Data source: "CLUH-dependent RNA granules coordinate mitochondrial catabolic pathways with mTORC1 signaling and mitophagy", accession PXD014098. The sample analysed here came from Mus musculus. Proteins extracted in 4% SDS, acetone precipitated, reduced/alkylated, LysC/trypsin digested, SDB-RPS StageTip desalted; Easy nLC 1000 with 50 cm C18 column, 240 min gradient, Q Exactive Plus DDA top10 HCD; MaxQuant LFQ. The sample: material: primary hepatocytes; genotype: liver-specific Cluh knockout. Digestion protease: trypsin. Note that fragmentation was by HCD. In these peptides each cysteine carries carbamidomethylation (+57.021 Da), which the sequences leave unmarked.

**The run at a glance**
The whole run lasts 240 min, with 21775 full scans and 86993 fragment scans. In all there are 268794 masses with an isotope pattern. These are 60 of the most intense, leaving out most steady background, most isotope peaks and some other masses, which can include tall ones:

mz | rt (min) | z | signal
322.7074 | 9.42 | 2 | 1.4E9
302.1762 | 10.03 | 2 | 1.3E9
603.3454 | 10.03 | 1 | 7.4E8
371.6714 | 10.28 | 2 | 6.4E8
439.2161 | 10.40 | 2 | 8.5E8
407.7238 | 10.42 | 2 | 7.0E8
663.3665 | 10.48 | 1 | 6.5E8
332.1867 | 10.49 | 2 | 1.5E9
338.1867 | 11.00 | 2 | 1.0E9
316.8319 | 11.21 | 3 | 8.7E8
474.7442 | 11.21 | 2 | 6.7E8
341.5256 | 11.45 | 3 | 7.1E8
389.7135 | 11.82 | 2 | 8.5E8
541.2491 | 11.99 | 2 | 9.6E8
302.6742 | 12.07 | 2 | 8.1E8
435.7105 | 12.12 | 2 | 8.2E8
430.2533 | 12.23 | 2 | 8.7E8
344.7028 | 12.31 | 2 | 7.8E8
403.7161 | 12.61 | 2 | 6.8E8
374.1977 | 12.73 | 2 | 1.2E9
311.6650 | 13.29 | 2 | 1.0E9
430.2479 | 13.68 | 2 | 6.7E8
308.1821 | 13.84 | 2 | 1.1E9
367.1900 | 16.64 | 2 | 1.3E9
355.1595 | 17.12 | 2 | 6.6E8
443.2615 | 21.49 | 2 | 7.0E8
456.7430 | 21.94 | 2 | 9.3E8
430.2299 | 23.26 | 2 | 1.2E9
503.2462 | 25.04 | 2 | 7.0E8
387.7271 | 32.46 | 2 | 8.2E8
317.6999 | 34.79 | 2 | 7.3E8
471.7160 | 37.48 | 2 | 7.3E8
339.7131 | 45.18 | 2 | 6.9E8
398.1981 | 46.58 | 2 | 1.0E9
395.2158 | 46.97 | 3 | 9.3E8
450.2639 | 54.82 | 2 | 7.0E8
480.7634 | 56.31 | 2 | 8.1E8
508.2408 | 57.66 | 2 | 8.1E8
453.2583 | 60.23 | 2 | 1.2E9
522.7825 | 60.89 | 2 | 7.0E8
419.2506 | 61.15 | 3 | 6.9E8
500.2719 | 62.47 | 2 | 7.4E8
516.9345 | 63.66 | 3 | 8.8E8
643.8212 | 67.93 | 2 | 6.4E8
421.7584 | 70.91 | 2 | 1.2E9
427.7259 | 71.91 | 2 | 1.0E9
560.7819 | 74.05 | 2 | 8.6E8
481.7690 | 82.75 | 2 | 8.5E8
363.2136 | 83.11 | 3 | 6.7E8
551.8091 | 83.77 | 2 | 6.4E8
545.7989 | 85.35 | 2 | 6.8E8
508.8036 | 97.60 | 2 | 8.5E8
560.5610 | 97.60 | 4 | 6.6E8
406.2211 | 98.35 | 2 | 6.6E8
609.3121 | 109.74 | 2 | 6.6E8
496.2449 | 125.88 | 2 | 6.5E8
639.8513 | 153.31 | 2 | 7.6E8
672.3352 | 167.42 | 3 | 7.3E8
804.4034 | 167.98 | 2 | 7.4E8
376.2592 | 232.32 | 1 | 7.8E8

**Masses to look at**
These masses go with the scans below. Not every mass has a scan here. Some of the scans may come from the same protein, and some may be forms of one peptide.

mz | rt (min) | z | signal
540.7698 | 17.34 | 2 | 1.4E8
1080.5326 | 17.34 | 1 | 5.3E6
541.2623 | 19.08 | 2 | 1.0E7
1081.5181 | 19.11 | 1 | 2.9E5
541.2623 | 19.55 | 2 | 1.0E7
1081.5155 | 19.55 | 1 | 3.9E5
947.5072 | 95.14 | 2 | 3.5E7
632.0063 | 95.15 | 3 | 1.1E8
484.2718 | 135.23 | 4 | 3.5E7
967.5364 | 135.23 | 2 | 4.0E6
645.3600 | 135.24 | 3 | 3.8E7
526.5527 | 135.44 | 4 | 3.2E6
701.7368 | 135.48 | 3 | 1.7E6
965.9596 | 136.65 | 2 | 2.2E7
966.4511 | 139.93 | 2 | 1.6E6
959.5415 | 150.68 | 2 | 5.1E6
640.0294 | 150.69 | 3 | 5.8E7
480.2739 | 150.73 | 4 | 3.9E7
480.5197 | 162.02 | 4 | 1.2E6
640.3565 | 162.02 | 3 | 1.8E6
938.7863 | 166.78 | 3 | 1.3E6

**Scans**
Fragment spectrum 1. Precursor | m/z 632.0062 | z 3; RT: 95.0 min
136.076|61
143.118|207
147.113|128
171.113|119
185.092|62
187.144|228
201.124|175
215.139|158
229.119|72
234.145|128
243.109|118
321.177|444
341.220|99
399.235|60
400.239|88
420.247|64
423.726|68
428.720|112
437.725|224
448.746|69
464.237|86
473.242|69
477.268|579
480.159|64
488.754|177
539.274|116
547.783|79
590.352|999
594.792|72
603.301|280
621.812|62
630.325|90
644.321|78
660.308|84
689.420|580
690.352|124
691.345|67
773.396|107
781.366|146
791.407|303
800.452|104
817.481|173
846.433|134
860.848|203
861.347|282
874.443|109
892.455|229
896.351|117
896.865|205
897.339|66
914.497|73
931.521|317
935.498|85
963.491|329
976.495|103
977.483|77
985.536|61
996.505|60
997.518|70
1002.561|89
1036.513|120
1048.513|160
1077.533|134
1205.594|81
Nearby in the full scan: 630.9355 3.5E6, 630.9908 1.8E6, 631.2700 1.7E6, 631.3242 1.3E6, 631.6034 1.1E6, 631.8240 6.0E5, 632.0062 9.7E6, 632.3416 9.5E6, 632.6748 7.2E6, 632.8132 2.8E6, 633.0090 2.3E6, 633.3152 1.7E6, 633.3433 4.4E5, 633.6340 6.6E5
Rank 1: IERSGFTTANQVLGVSSK
Probability correct: 0.99
Alternative assignments: none
Protein: Microsomal triglyceride transfer protein large subunit (Mttp, O08601)
Assignments: y6 (590.35) | y7 (689.42) | y5 (477.27) | y3 (321.18) | b9 (963.49) | y9 (931.52) | b7 (791.41) | b11²⁺ (603.30) | b8 (892.46) | b8-H2O²⁺ (437.73) | LG-CO internal (143.12) | y8 (817.48) | a2 (215.14) | b10 (1077.53) | y1 (147.11) | y2 (234.15) | b6 (690.35) | LG internal (171.11) | NQ internal (243.11) | b10²⁺ (539.27) | b7-H2O (773.40) | y8-NH3 (800.45) | QVL internal (341.22) | y10 (1002.56) | y8-H2O²⁺ (400.24) | a9 (935.50) | b11 (1205.59) | b12-NH3²⁺ (644.32) | y9-NH3 (914.50) | b11-NH3²⁺ (594.79) | b9-H2O²⁺ (473.24) | y4 (420.25) | y10-NH3 (985.54) | b3 (399.24)

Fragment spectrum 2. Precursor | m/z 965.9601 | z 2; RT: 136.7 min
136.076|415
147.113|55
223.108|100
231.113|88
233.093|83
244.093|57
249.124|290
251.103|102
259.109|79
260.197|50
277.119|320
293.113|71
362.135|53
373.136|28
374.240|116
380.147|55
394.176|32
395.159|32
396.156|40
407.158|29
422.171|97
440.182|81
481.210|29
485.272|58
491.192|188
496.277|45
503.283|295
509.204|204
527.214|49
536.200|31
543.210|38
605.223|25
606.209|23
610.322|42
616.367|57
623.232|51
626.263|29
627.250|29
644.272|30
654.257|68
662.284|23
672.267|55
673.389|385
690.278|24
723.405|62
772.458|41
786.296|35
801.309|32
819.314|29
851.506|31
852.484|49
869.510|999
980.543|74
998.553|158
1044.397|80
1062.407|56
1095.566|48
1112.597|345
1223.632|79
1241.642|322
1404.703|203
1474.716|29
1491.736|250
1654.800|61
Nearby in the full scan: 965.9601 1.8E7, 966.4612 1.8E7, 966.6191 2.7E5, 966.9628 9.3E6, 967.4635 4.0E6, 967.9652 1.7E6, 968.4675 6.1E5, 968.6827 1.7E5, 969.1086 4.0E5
Rank 1: EFYSYENEPVGIENLK
Probability correct: 0.99
Alternative assignments: none
Protein: Microsomal triglyceride transfer protein large subunit (Mttp, O08601)
Assignments: y8 (869.51) | imm(Y) (136.08) | y6 (673.39) | y10 (1112.60) | y11 (1241.64) | b2 (277.12) | y4 (503.28) | a2 (249.12) | y13 (1491.74) | b4-H2O (509.20) | y12 (1404.70) | y9 (998.55) | y3 (374.24) | YS internal (251.10) | YS-CO internal (223.11) | b3-H2O (422.17) | YS-H2O internal (233.09) | b3 (440.18) | b8-H2O (1044.40) | b2-H2O (259.11) | y11-H2O (1223.63) | y9-H2O (980.54) | YE internal (293.11) | y14 (1654.80) | y4-H2O (485.27) | EN internal (244.09) | y5 (616.37) | b8 (1062.41) | b5-H2O (672.27) | SYE internal (380.15) | y1 (147.11) | SYE-H2O internal (362.14) | y2 (260.20) | b4 (527.21) | y8-NH3 (852.48) | y10-NH3 (1095.57) | PVGIE internal (496.28) | PVGIEN internal (610.32) | y7 (772.46) | YSYE internal (543.21) | b6-H2O (801.31) | YENE internal (536.20) | y8-H2O (851.51) | y13-NH3 (1474.72) | b6 (819.31) | YEN internal (407.16) | ENE internal (373.14) | b5 (690.28) | a5 (662.28)

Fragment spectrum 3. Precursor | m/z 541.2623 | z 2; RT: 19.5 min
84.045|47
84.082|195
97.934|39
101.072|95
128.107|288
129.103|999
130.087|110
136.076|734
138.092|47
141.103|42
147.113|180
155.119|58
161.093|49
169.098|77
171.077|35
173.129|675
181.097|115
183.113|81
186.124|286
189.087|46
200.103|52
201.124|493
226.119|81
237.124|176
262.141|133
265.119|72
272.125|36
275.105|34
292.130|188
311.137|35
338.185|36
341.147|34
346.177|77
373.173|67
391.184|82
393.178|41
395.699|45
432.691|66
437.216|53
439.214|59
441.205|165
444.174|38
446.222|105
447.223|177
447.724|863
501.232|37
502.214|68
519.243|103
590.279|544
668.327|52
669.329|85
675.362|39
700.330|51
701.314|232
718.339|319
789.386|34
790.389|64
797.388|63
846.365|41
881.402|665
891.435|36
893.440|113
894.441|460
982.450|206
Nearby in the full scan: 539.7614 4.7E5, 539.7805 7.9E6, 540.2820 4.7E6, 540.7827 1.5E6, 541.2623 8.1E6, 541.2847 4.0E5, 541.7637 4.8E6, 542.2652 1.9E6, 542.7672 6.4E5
Rank 1: VTYQAQQ[Deamidated]DK
Probability correct: 0.90
Alternative assignments: VTYQAQ[Deamidated]QDK (0.10)
The peaks do not settle the modification site.
Protein: Microsomal triglyceride transfer protein large subunit (Mttp, O08601)
Assignments for the leading candidate: y1-H2O (129.10) | imm(Y) (136.08) | a2 (173.13) | y7 (881.40) | y5 (590.28) | b2 (201.12) | y6 (718.34) | y6-NH3 (701.31) | y8 (982.45) | imm(K-NH3) (84.08) | YQ internal (292.13) | y1 (147.11) | TY-CO internal (237.12) | y7²⁺ (441.21) | y2 (262.14) | y1-NH3 (130.09) | y4 (519.24) | imm(Q) (101.07) | y3 (391.18) | b2-H2O (183.11) | b3-H2O (346.18) | TY internal (265.12) | y4-NH3 (502.21) | y3-H2O (373.17) | y7-NH3²⁺ (432.69) | QA internal (200.10) | y6-H2O (700.33) | imm(Q-NH3) (84.05) | TYQ internal (393.18) | AQQ[Deamidated]D internal (444.17) | y4-H2O (501.23)

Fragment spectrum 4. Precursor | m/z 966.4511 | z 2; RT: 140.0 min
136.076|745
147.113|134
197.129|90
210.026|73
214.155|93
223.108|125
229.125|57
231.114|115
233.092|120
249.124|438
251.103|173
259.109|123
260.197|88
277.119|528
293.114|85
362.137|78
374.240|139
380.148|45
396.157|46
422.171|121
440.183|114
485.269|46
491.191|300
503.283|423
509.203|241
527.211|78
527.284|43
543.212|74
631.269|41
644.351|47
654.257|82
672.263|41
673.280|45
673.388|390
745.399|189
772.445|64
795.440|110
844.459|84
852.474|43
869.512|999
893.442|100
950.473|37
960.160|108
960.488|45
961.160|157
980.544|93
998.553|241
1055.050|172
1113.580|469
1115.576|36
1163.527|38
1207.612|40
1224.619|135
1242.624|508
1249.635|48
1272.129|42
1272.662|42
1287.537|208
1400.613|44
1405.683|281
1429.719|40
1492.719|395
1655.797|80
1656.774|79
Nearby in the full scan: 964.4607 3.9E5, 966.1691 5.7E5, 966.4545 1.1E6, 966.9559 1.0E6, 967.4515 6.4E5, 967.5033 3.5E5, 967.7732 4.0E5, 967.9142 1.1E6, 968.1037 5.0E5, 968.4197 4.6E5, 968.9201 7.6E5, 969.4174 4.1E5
Relative to scan 2, the neutral mass is about 0.98 Da heavier. Recurring here: that scan's b4, y1, y2, y3, y4, y6, y8 and y9. Moved by the same mass: that scan's y10 to 1113.58, y11 to 1242.62, y12 to 1405.68, y13 to 1492.72.
Rank 1: EFYSYEN[Deamidated]EPVGIENLK
Probability correct: 0.99
Alternative assignments: none
Protein: Microsomal triglyceride transfer protein large subunit (Mttp, O08601)
Assignments: y8 (869.51) | imm(Y) (136.08) | b2 (277.12) | y11 (1242.62) | y10 (1113.58) | a2 (249.12) | y4 (503.28) | y13 (1492.72) | y6 (673.39) | y12 (1405.68) | y9 (998.55) | b4-H2O (509.20) | YS internal (251.10) | y3 (374.24) | y11-H2O (1224.62) | y1 (147.11) | YS-CO internal (223.11) | b2-H2O (259.11) | b3-H2O (422.17) | YS-H2O internal (233.09) | b3 (440.18) | y9-H2O (980.54) | PV internal (197.13) | y2 (260.20) | YE internal (293.11) | SYE-H2O internal (362.14) | b4 (527.21) | YSYE internal (543.21) | y4-H2O (485.27) | SYE internal (380.15) | b5-H2O (672.26)

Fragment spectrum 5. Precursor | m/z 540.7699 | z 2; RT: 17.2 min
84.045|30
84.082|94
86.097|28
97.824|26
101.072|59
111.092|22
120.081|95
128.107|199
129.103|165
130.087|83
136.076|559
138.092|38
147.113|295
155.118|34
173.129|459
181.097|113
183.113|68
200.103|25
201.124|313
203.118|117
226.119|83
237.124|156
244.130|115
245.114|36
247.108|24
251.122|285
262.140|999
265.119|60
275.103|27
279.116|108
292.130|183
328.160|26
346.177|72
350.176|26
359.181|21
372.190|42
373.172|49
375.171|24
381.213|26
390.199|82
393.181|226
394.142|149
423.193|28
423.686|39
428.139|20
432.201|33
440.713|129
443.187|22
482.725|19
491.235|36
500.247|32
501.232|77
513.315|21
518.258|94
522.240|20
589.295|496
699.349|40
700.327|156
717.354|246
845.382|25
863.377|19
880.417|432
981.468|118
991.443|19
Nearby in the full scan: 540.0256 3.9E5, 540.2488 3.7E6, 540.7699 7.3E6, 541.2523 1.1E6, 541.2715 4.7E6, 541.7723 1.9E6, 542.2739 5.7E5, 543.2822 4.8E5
Relative to scan 3, this peptide measures about 0.98 Da lighter. Shared peaks include that scan's b2, y1 and y2. Moved by the same mass: that scan's y3 to 390.20, y4 to 518.26, y5 to 589.30, y6 to 717.35, y7 to 880.42.
Rank 1: VTYQAQQDK
Probability correct: 0.99
Alternative assignments: none
Protein: Microsomal triglyceride transfer protein large subunit (Mttp, O08601)
Assignments: y2 (262.14) | imm(Y) (136.08) | y5 (589.30) | a2 (173.13) | y7 (880.42) | b2 (201.12) | y1 (147.11) | y4-NH3²⁺ (251.12) | y6 (717.35) | TYQ internal (393.18) | YQ internal (292.13) | y1-H2O (129.10) | TY-CO internal (237.12) | y6-NH3 (700.33) | y7²⁺ (440.71) | y8 (981.47) | y2-H2O (244.13) | y4 (518.26) | imm(K-NH3) (84.08) | y1-NH3 (130.09) | y3 (390.20) | y4-NH3 (501.23) | b3-H2O (346.18) | b2-H2O (183.11) | TY internal (265.12) | imm(Q) (101.07) | y3-NH3 (373.17) | y3-H2O (372.19) | y6-H2O (699.35) | y8²⁺ (491.24) | y2-NH3 (245.11) | y7-NH3²⁺ (432.20) | y4-H2O (500.25) | imm(Q-NH3) (84.05) | QAQ internal (328.16) | y6-H2O²⁺ (350.18) | QA internal (200.10) | TY-H2O internal (247.11) | AQQD internal (443.19) | y6²⁺ (359.18) | y8-NH3²⁺ (482.73)

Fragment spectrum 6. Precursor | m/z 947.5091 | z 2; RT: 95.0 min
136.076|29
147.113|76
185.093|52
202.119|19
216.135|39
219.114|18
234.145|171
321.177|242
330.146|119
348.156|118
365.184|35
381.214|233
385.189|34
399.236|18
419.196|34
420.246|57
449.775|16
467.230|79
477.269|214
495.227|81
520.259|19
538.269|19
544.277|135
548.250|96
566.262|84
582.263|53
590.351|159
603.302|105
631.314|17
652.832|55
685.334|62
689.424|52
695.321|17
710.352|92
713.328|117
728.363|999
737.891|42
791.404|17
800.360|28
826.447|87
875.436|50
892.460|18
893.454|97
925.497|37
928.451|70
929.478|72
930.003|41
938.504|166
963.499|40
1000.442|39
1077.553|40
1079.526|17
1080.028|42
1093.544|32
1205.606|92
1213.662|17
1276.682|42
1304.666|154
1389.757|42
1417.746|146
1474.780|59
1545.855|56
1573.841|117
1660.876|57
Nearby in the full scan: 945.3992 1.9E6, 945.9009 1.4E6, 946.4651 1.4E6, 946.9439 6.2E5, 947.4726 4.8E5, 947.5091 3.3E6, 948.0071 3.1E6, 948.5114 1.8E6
Same neutral mass as scan 1, at another charge and at about the same time. Recurring here: that scan's b11²⁺, y1, y2, y3, y4, y5, y6 and y7.
Rank 1: IERSGFTTANQVLGVSSK
Probability correct: 0.99
Alternative assignments: none
Protein: Microsomal triglyceride transfer protein large subunit (Mttp, O08601)
Assignments: y3 (321.18) | y5 (477.27) | y2 (234.15) | parent-H2O²⁺ (938.50) | y6 (590.35) | b12 (1304.67) | b13 (1417.75) | b15 (1573.84) | b11²⁺ (603.30) | b11 (1205.61) | y16²⁺ (826.45) | y1 (147.11) | b14 (1474.78) | y4 (420.25) | b16 (1660.88) | a15 (1545.86) | b12²⁺ (652.83) | y7 (689.42) | b8-NH3 (875.44) | b14²⁺ (737.89) | a13 (1389.76) | b9 (963.50) | b10 (1077.55) | y2-H2O (216.14) | b3 (399.24) | b8 (892.46) | b7 (791.40)

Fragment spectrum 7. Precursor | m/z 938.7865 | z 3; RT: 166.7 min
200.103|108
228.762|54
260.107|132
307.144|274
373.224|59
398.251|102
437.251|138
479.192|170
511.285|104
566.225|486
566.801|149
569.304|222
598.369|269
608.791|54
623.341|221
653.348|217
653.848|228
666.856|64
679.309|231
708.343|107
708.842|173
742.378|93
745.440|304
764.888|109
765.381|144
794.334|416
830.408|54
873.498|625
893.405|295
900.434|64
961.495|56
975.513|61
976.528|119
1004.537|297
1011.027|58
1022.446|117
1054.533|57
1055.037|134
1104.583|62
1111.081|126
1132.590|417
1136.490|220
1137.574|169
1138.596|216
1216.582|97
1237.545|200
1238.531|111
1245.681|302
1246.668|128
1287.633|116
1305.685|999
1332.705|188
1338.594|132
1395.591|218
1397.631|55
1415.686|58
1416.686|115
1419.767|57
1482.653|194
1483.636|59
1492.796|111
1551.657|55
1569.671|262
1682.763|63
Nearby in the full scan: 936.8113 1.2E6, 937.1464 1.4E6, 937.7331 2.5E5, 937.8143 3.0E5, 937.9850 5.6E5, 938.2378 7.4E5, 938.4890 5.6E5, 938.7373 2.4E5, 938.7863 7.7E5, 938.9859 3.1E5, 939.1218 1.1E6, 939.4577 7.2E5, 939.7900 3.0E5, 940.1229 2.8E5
Rank 1: RGLASLFQMQLSSGTTNEVDISGDCK
Probability correct: 0.99
Alternative assignments: none
Protein: Microsomal triglyceride transfer protein large subunit (Mttp, O08601)
Assignments: b8 (873.50) | y5 (566.23) | b10 (1132.59) | y7 (794.33) | b7 (745.44) | b11 (1245.68) | b9 (1004.54) | y8 (893.41) | y2 (307.14) | b6 (598.37) | y15 (1569.67) | y6 (679.31) | b11²⁺ (623.34) | y10 (1136.49) | y13 (1395.59) | y11 (1237.55) | y14 (1482.65) | b12 (1332.71) | y4 (479.19) | b10²⁺ (566.80) | b8²⁺ (437.25) | y12 (1338.59) | QM internal (260.11) | y9 (1022.45) | b4 (398.25) | b12²⁺ (666.86) | y16 (1682.76) | b7²⁺ (373.22) | y15-H2O (1551.66)

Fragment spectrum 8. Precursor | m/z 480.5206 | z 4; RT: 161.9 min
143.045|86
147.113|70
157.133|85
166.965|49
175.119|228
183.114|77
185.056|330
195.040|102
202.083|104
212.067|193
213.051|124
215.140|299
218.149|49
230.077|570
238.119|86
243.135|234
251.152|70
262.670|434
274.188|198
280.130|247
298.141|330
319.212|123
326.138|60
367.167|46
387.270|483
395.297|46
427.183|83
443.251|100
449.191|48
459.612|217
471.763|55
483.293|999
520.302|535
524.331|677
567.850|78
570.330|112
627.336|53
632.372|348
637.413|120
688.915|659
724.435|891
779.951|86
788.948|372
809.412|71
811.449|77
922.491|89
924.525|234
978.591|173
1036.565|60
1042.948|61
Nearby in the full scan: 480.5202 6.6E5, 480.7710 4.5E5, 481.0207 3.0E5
Rank 1: DNLEALQ[Deamidated]RPMLLHLVR
Probability correct: 0.99
Alternative assignments: none
Protein: Microsomal triglyceride transfer protein large subunit (Mttp, O08601)
Assignments: y12³⁺ (483.29) | y12²⁺ (724.44) | y4 (524.33) | y11²⁺ (688.92) | b2 (230.08) | y3 (387.27) | y4²⁺ (262.67) | y13²⁺ (788.95) | y10²⁺ (632.37) | LE-CO internal (215.14) | LE internal (243.14) | y1 (175.12) | y11³⁺ (459.61) | y2 (274.19) | b2-H2O (212.07) | y8 (978.59) | b2-NH3 (213.05) | y5²⁺ (319.21) | y5 (637.41) | a2 (202.08) | y13-H2O²⁺ (779.95) | y9²⁺ (567.85) | LH internal (251.15) | b3-NH3 (326.14)

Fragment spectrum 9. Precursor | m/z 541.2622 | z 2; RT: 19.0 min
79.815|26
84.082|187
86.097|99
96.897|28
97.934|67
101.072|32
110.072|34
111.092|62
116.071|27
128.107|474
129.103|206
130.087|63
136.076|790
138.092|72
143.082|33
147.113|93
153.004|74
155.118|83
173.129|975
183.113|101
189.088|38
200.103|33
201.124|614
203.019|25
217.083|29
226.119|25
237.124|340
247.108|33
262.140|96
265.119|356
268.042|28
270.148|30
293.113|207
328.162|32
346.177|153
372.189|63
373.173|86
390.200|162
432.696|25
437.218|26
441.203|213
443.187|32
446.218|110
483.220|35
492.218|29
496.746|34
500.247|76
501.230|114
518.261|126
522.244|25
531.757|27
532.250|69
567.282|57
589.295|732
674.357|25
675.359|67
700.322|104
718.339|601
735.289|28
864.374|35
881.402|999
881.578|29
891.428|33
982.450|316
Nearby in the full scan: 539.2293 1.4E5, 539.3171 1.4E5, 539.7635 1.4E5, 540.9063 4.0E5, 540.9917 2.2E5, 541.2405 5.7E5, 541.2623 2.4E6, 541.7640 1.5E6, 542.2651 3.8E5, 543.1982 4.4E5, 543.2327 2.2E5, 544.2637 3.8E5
The same precursor as scan 3 and at about the same time. A modification may sit on another residue here, which would move the fragments between the two sites. Shared peaks include that scan's b2, y1, y2, y6, y7, y7²⁺ and y8.
Rank 1: VTYQ[Deamidated]AQQDK
Probability correct: 0.99
Alternative assignments: none
Protein: Microsomal triglyceride transfer protein large subunit (Mttp, O08601)
Assignments: y7 (881.40) | a2 (173.13) | imm(Y) (136.08) | y5 (589.30) | b2 (201.12) | y6 (718.34) | TY internal (265.12) | TY-CO internal (237.12) | y8 (982.45) | y7²⁺ (441.20) | YQ[Deamidated] internal (293.11) | y1-H2O (129.10) | imm(K-NH3) (84.08) | y3 (390.20) | b3-H2O (346.18) | y4 (518.26) | y4-NH3 (501.23) | y6-H2O (700.32) | b2-H2O (183.11) | y2 (262.14) | y1 (147.11) | y3-NH3 (373.17) | y4-H2O (500.25) | y3-H2O (372.19) | y1-NH3 (130.09) | y7-NH3 (864.37) | y8-NH3²⁺ (483.22) | TY-H2O internal (247.11) | AQ internal (200.10) | AQQ internal (328.16) | imm(Q) (101.07) | AQQD internal (443.19) | y7-NH3²⁺ (432.70)

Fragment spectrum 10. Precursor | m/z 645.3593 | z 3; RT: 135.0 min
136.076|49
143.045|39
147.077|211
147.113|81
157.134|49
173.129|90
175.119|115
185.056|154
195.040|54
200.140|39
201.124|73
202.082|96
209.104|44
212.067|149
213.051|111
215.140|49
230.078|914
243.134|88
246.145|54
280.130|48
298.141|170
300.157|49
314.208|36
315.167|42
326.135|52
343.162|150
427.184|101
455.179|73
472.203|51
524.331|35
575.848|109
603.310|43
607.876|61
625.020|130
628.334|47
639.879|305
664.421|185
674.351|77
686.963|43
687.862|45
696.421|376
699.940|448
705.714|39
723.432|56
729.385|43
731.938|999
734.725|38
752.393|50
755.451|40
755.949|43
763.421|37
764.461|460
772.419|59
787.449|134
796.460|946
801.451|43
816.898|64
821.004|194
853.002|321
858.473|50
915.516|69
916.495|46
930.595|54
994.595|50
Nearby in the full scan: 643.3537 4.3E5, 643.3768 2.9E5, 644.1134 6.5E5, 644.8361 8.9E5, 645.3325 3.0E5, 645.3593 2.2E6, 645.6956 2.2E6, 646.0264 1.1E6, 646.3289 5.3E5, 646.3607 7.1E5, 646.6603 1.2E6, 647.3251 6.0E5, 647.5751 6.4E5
Compared with scan 8, this peptide measures about 15.00 Da heavier. Shared peaks include scan 8's b2, y1 and y4. Moved by the same mass, divided by the ion's charge: that scan's y10²⁺ to 639.88, y11²⁺ to 696.42, y12²⁺ to 731.94, y13²⁺ to 796.46.
Rank 1: DNLEALQRPM[Oxidation]LLHLVR
Probability correct: 0.99
Alternative assignments: none
Protein: Microsomal triglyceride transfer protein large subunit (Mttp, O08601)
Assignments: y12²⁺ (731.94) | y13²⁺ (796.46) | b2 (230.08) | y13-CH4SO²⁺ (764.46) | y12-CH4SO²⁺ (699.94) | y11²⁺ (696.42) | y14²⁺ (853.00) | y10²⁺ (639.88) | y14-CH4SO²⁺ (821.00) | y11-CH4SO²⁺ (664.42) | b3 (343.16) | b2-H2O (212.07) | y13-H2O²⁺ (787.45) | y1 (175.12) | b2-NH3 (213.05) | y9²⁺ (575.85) | a2 (202.08) | LE internal (243.13) | b4-NH3 (455.18) | y10-CH4SO²⁺ (607.88) | y12-NH3²⁺ (723.43) | y8-CH4SO (930.60) | b3-NH3 (326.14) | b4 (472.20) | y8 (994.60) | LE-CO internal (215.14) | a3 (315.17) | y4 (524.33)

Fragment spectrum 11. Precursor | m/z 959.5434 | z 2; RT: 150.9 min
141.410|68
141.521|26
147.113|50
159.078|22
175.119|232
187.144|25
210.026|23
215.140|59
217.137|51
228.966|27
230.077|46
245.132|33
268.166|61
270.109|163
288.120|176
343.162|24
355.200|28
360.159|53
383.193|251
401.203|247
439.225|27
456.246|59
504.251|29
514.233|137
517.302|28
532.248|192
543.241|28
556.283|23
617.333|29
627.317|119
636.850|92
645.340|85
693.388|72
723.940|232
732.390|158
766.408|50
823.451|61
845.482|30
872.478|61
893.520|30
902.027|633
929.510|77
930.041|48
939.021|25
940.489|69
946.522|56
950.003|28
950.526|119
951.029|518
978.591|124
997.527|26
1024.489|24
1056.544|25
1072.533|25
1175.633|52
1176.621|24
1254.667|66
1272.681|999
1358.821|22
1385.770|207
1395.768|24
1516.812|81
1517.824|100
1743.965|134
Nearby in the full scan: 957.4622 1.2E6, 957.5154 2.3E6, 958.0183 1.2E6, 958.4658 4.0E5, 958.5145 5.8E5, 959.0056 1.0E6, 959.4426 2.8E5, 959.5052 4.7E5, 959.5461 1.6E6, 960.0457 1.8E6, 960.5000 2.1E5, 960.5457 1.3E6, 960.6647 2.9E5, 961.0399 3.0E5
Against scan 8, this peptide measures about 0.98 Da lighter. Shared peaks include that scan's b2, y1 and y8. Shifted by that mass, divided by the ion's charge: scan 8's y12²⁺ to 723.94.
Rank 1: DNLEALQRPMLLHLVR
Probability correct: 0.98
Alternative assignments: none
Protein: Microsomal triglyceride transfer protein large subunit (Mttp, O08601)
Assignments: y15²⁺ (902.03) | parent-NH3²⁺ (951.03) | y12²⁺ (723.94) | y1 (175.12) | b15 (1743.97) | y8 (978.59) | parent-H2O²⁺ (950.53) | b8 (940.49) | b15²⁺ (872.48) | b13²⁺ (766.41) | b2 (230.08) | y15-NH3²⁺ (893.52) | b5 (543.24) | b3 (343.16) | y11-NH3 (1358.82)

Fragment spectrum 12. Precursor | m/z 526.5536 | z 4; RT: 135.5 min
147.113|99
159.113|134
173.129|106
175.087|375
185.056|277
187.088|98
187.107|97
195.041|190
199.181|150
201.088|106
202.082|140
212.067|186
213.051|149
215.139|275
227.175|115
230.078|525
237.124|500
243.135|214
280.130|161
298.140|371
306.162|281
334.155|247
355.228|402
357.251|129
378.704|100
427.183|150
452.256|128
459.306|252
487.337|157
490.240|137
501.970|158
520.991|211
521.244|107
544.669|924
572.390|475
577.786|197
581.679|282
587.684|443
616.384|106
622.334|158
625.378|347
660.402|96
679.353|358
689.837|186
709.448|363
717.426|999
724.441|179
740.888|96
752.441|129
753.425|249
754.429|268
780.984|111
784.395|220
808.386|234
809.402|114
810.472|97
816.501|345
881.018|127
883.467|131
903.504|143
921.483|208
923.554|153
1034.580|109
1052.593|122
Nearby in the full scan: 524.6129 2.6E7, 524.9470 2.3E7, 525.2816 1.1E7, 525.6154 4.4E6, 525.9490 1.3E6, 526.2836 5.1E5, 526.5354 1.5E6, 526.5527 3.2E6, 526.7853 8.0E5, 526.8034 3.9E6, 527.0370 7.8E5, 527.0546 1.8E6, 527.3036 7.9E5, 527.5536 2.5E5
Relative to scan 10, the neutral mass is about 169.13 Da heavier. Shared peaks include that scan's b2. Moved by the same mass, divided by the ion's charge: that scan's y10²⁺ to 724.44 (y12²⁺ here), y11²⁺ to 780.98 (y13²⁺ here), y12²⁺ to 816.50 (y14²⁺ here), y13²⁺ to 881.02 (y15²⁺ here).
Rank 1: DNLEALQRPMLLHLVRGK
Probability correct: 0.99
Alternative assignments: none
Protein: Microsomal triglyceride transfer protein large subunit (Mttp, O08601)
Assignments: y14³⁺ (544.67) | b2 (230.08) | y5 (572.39) | y15³⁺ (587.68) | y6²⁺ (355.23) | y6 (709.45) | y16³⁺ (625.38) | y14²⁺ (816.50) | y4 (459.31) | y13³⁺ (520.99) | b2-H2O (212.07) | y12²⁺ (724.44) | b2-NH3 (213.05) | a2 (202.08) | y15²⁺ (881.02) | y13²⁺ (780.98) | y1 (147.11) | y2-NH3 (187.11)

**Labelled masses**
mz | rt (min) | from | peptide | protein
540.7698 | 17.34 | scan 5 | VTYQAQQDK | Mttp
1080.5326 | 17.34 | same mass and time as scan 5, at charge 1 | VTYQAQQDK | Mttp
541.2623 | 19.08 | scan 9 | VTYQ[Deamidated]AQQDK | Mttp
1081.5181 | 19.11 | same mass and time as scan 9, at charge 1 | VTYQ[Deamidated]AQQDK | Mttp
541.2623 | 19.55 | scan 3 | VTYQAQQ[Deamidated]DK (site uncertain) | Mttp
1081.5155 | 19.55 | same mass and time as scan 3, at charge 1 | VTYQAQQ[Deamidated]DK (site uncertain) | Mttp
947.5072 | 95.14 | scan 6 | IERSGFTTANQVLGVSSK | Mttp
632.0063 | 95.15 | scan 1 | IERSGFTTANQVLGVSSK | Mttp
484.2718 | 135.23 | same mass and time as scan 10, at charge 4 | DNLEALQRPM[Oxidation]LLHLVR | Mttp
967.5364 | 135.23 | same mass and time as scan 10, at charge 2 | DNLEALQRPM[Oxidation]LLHLVR | Mttp
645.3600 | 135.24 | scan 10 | DNLEALQRPM[Oxidation]LLHLVR | Mttp
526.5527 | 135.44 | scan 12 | DNLEALQRPMLLHLVRGK | Mttp
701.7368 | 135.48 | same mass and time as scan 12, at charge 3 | DNLEALQRPMLLHLVRGK | Mttp
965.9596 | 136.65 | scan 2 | EFYSYENEPVGIENLK | Mttp
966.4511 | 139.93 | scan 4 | EFYSYEN[Deamidated]EPVGIENLK | Mttp
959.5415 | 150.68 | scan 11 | DNLEALQRPMLLHLVR | Mttp
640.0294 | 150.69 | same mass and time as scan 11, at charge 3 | DNLEALQRPMLLHLVR | Mttp
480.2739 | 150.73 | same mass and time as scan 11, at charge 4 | DNLEALQRPMLLHLVR | Mttp
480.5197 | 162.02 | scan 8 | DNLEALQ[Deamidated]RPMLLHLVR | Mttp
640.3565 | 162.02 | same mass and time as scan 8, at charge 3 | DNLEALQ[Deamidated]RPMLLHLVR | Mttp
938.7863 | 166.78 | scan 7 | RGLASLFQMQLSSGTTNEVDISGDCK | Mttp

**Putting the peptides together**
- Scans 1, 2, 3, 4, 5, 6, 7, 8, 9, 10, 11 and 12: 6 peptides of Microsomal triglyceride transfer protein large subunit (Mttp, O08601). These scans cover residues 114-131, 134-184 and 196-213 of its 894 residues.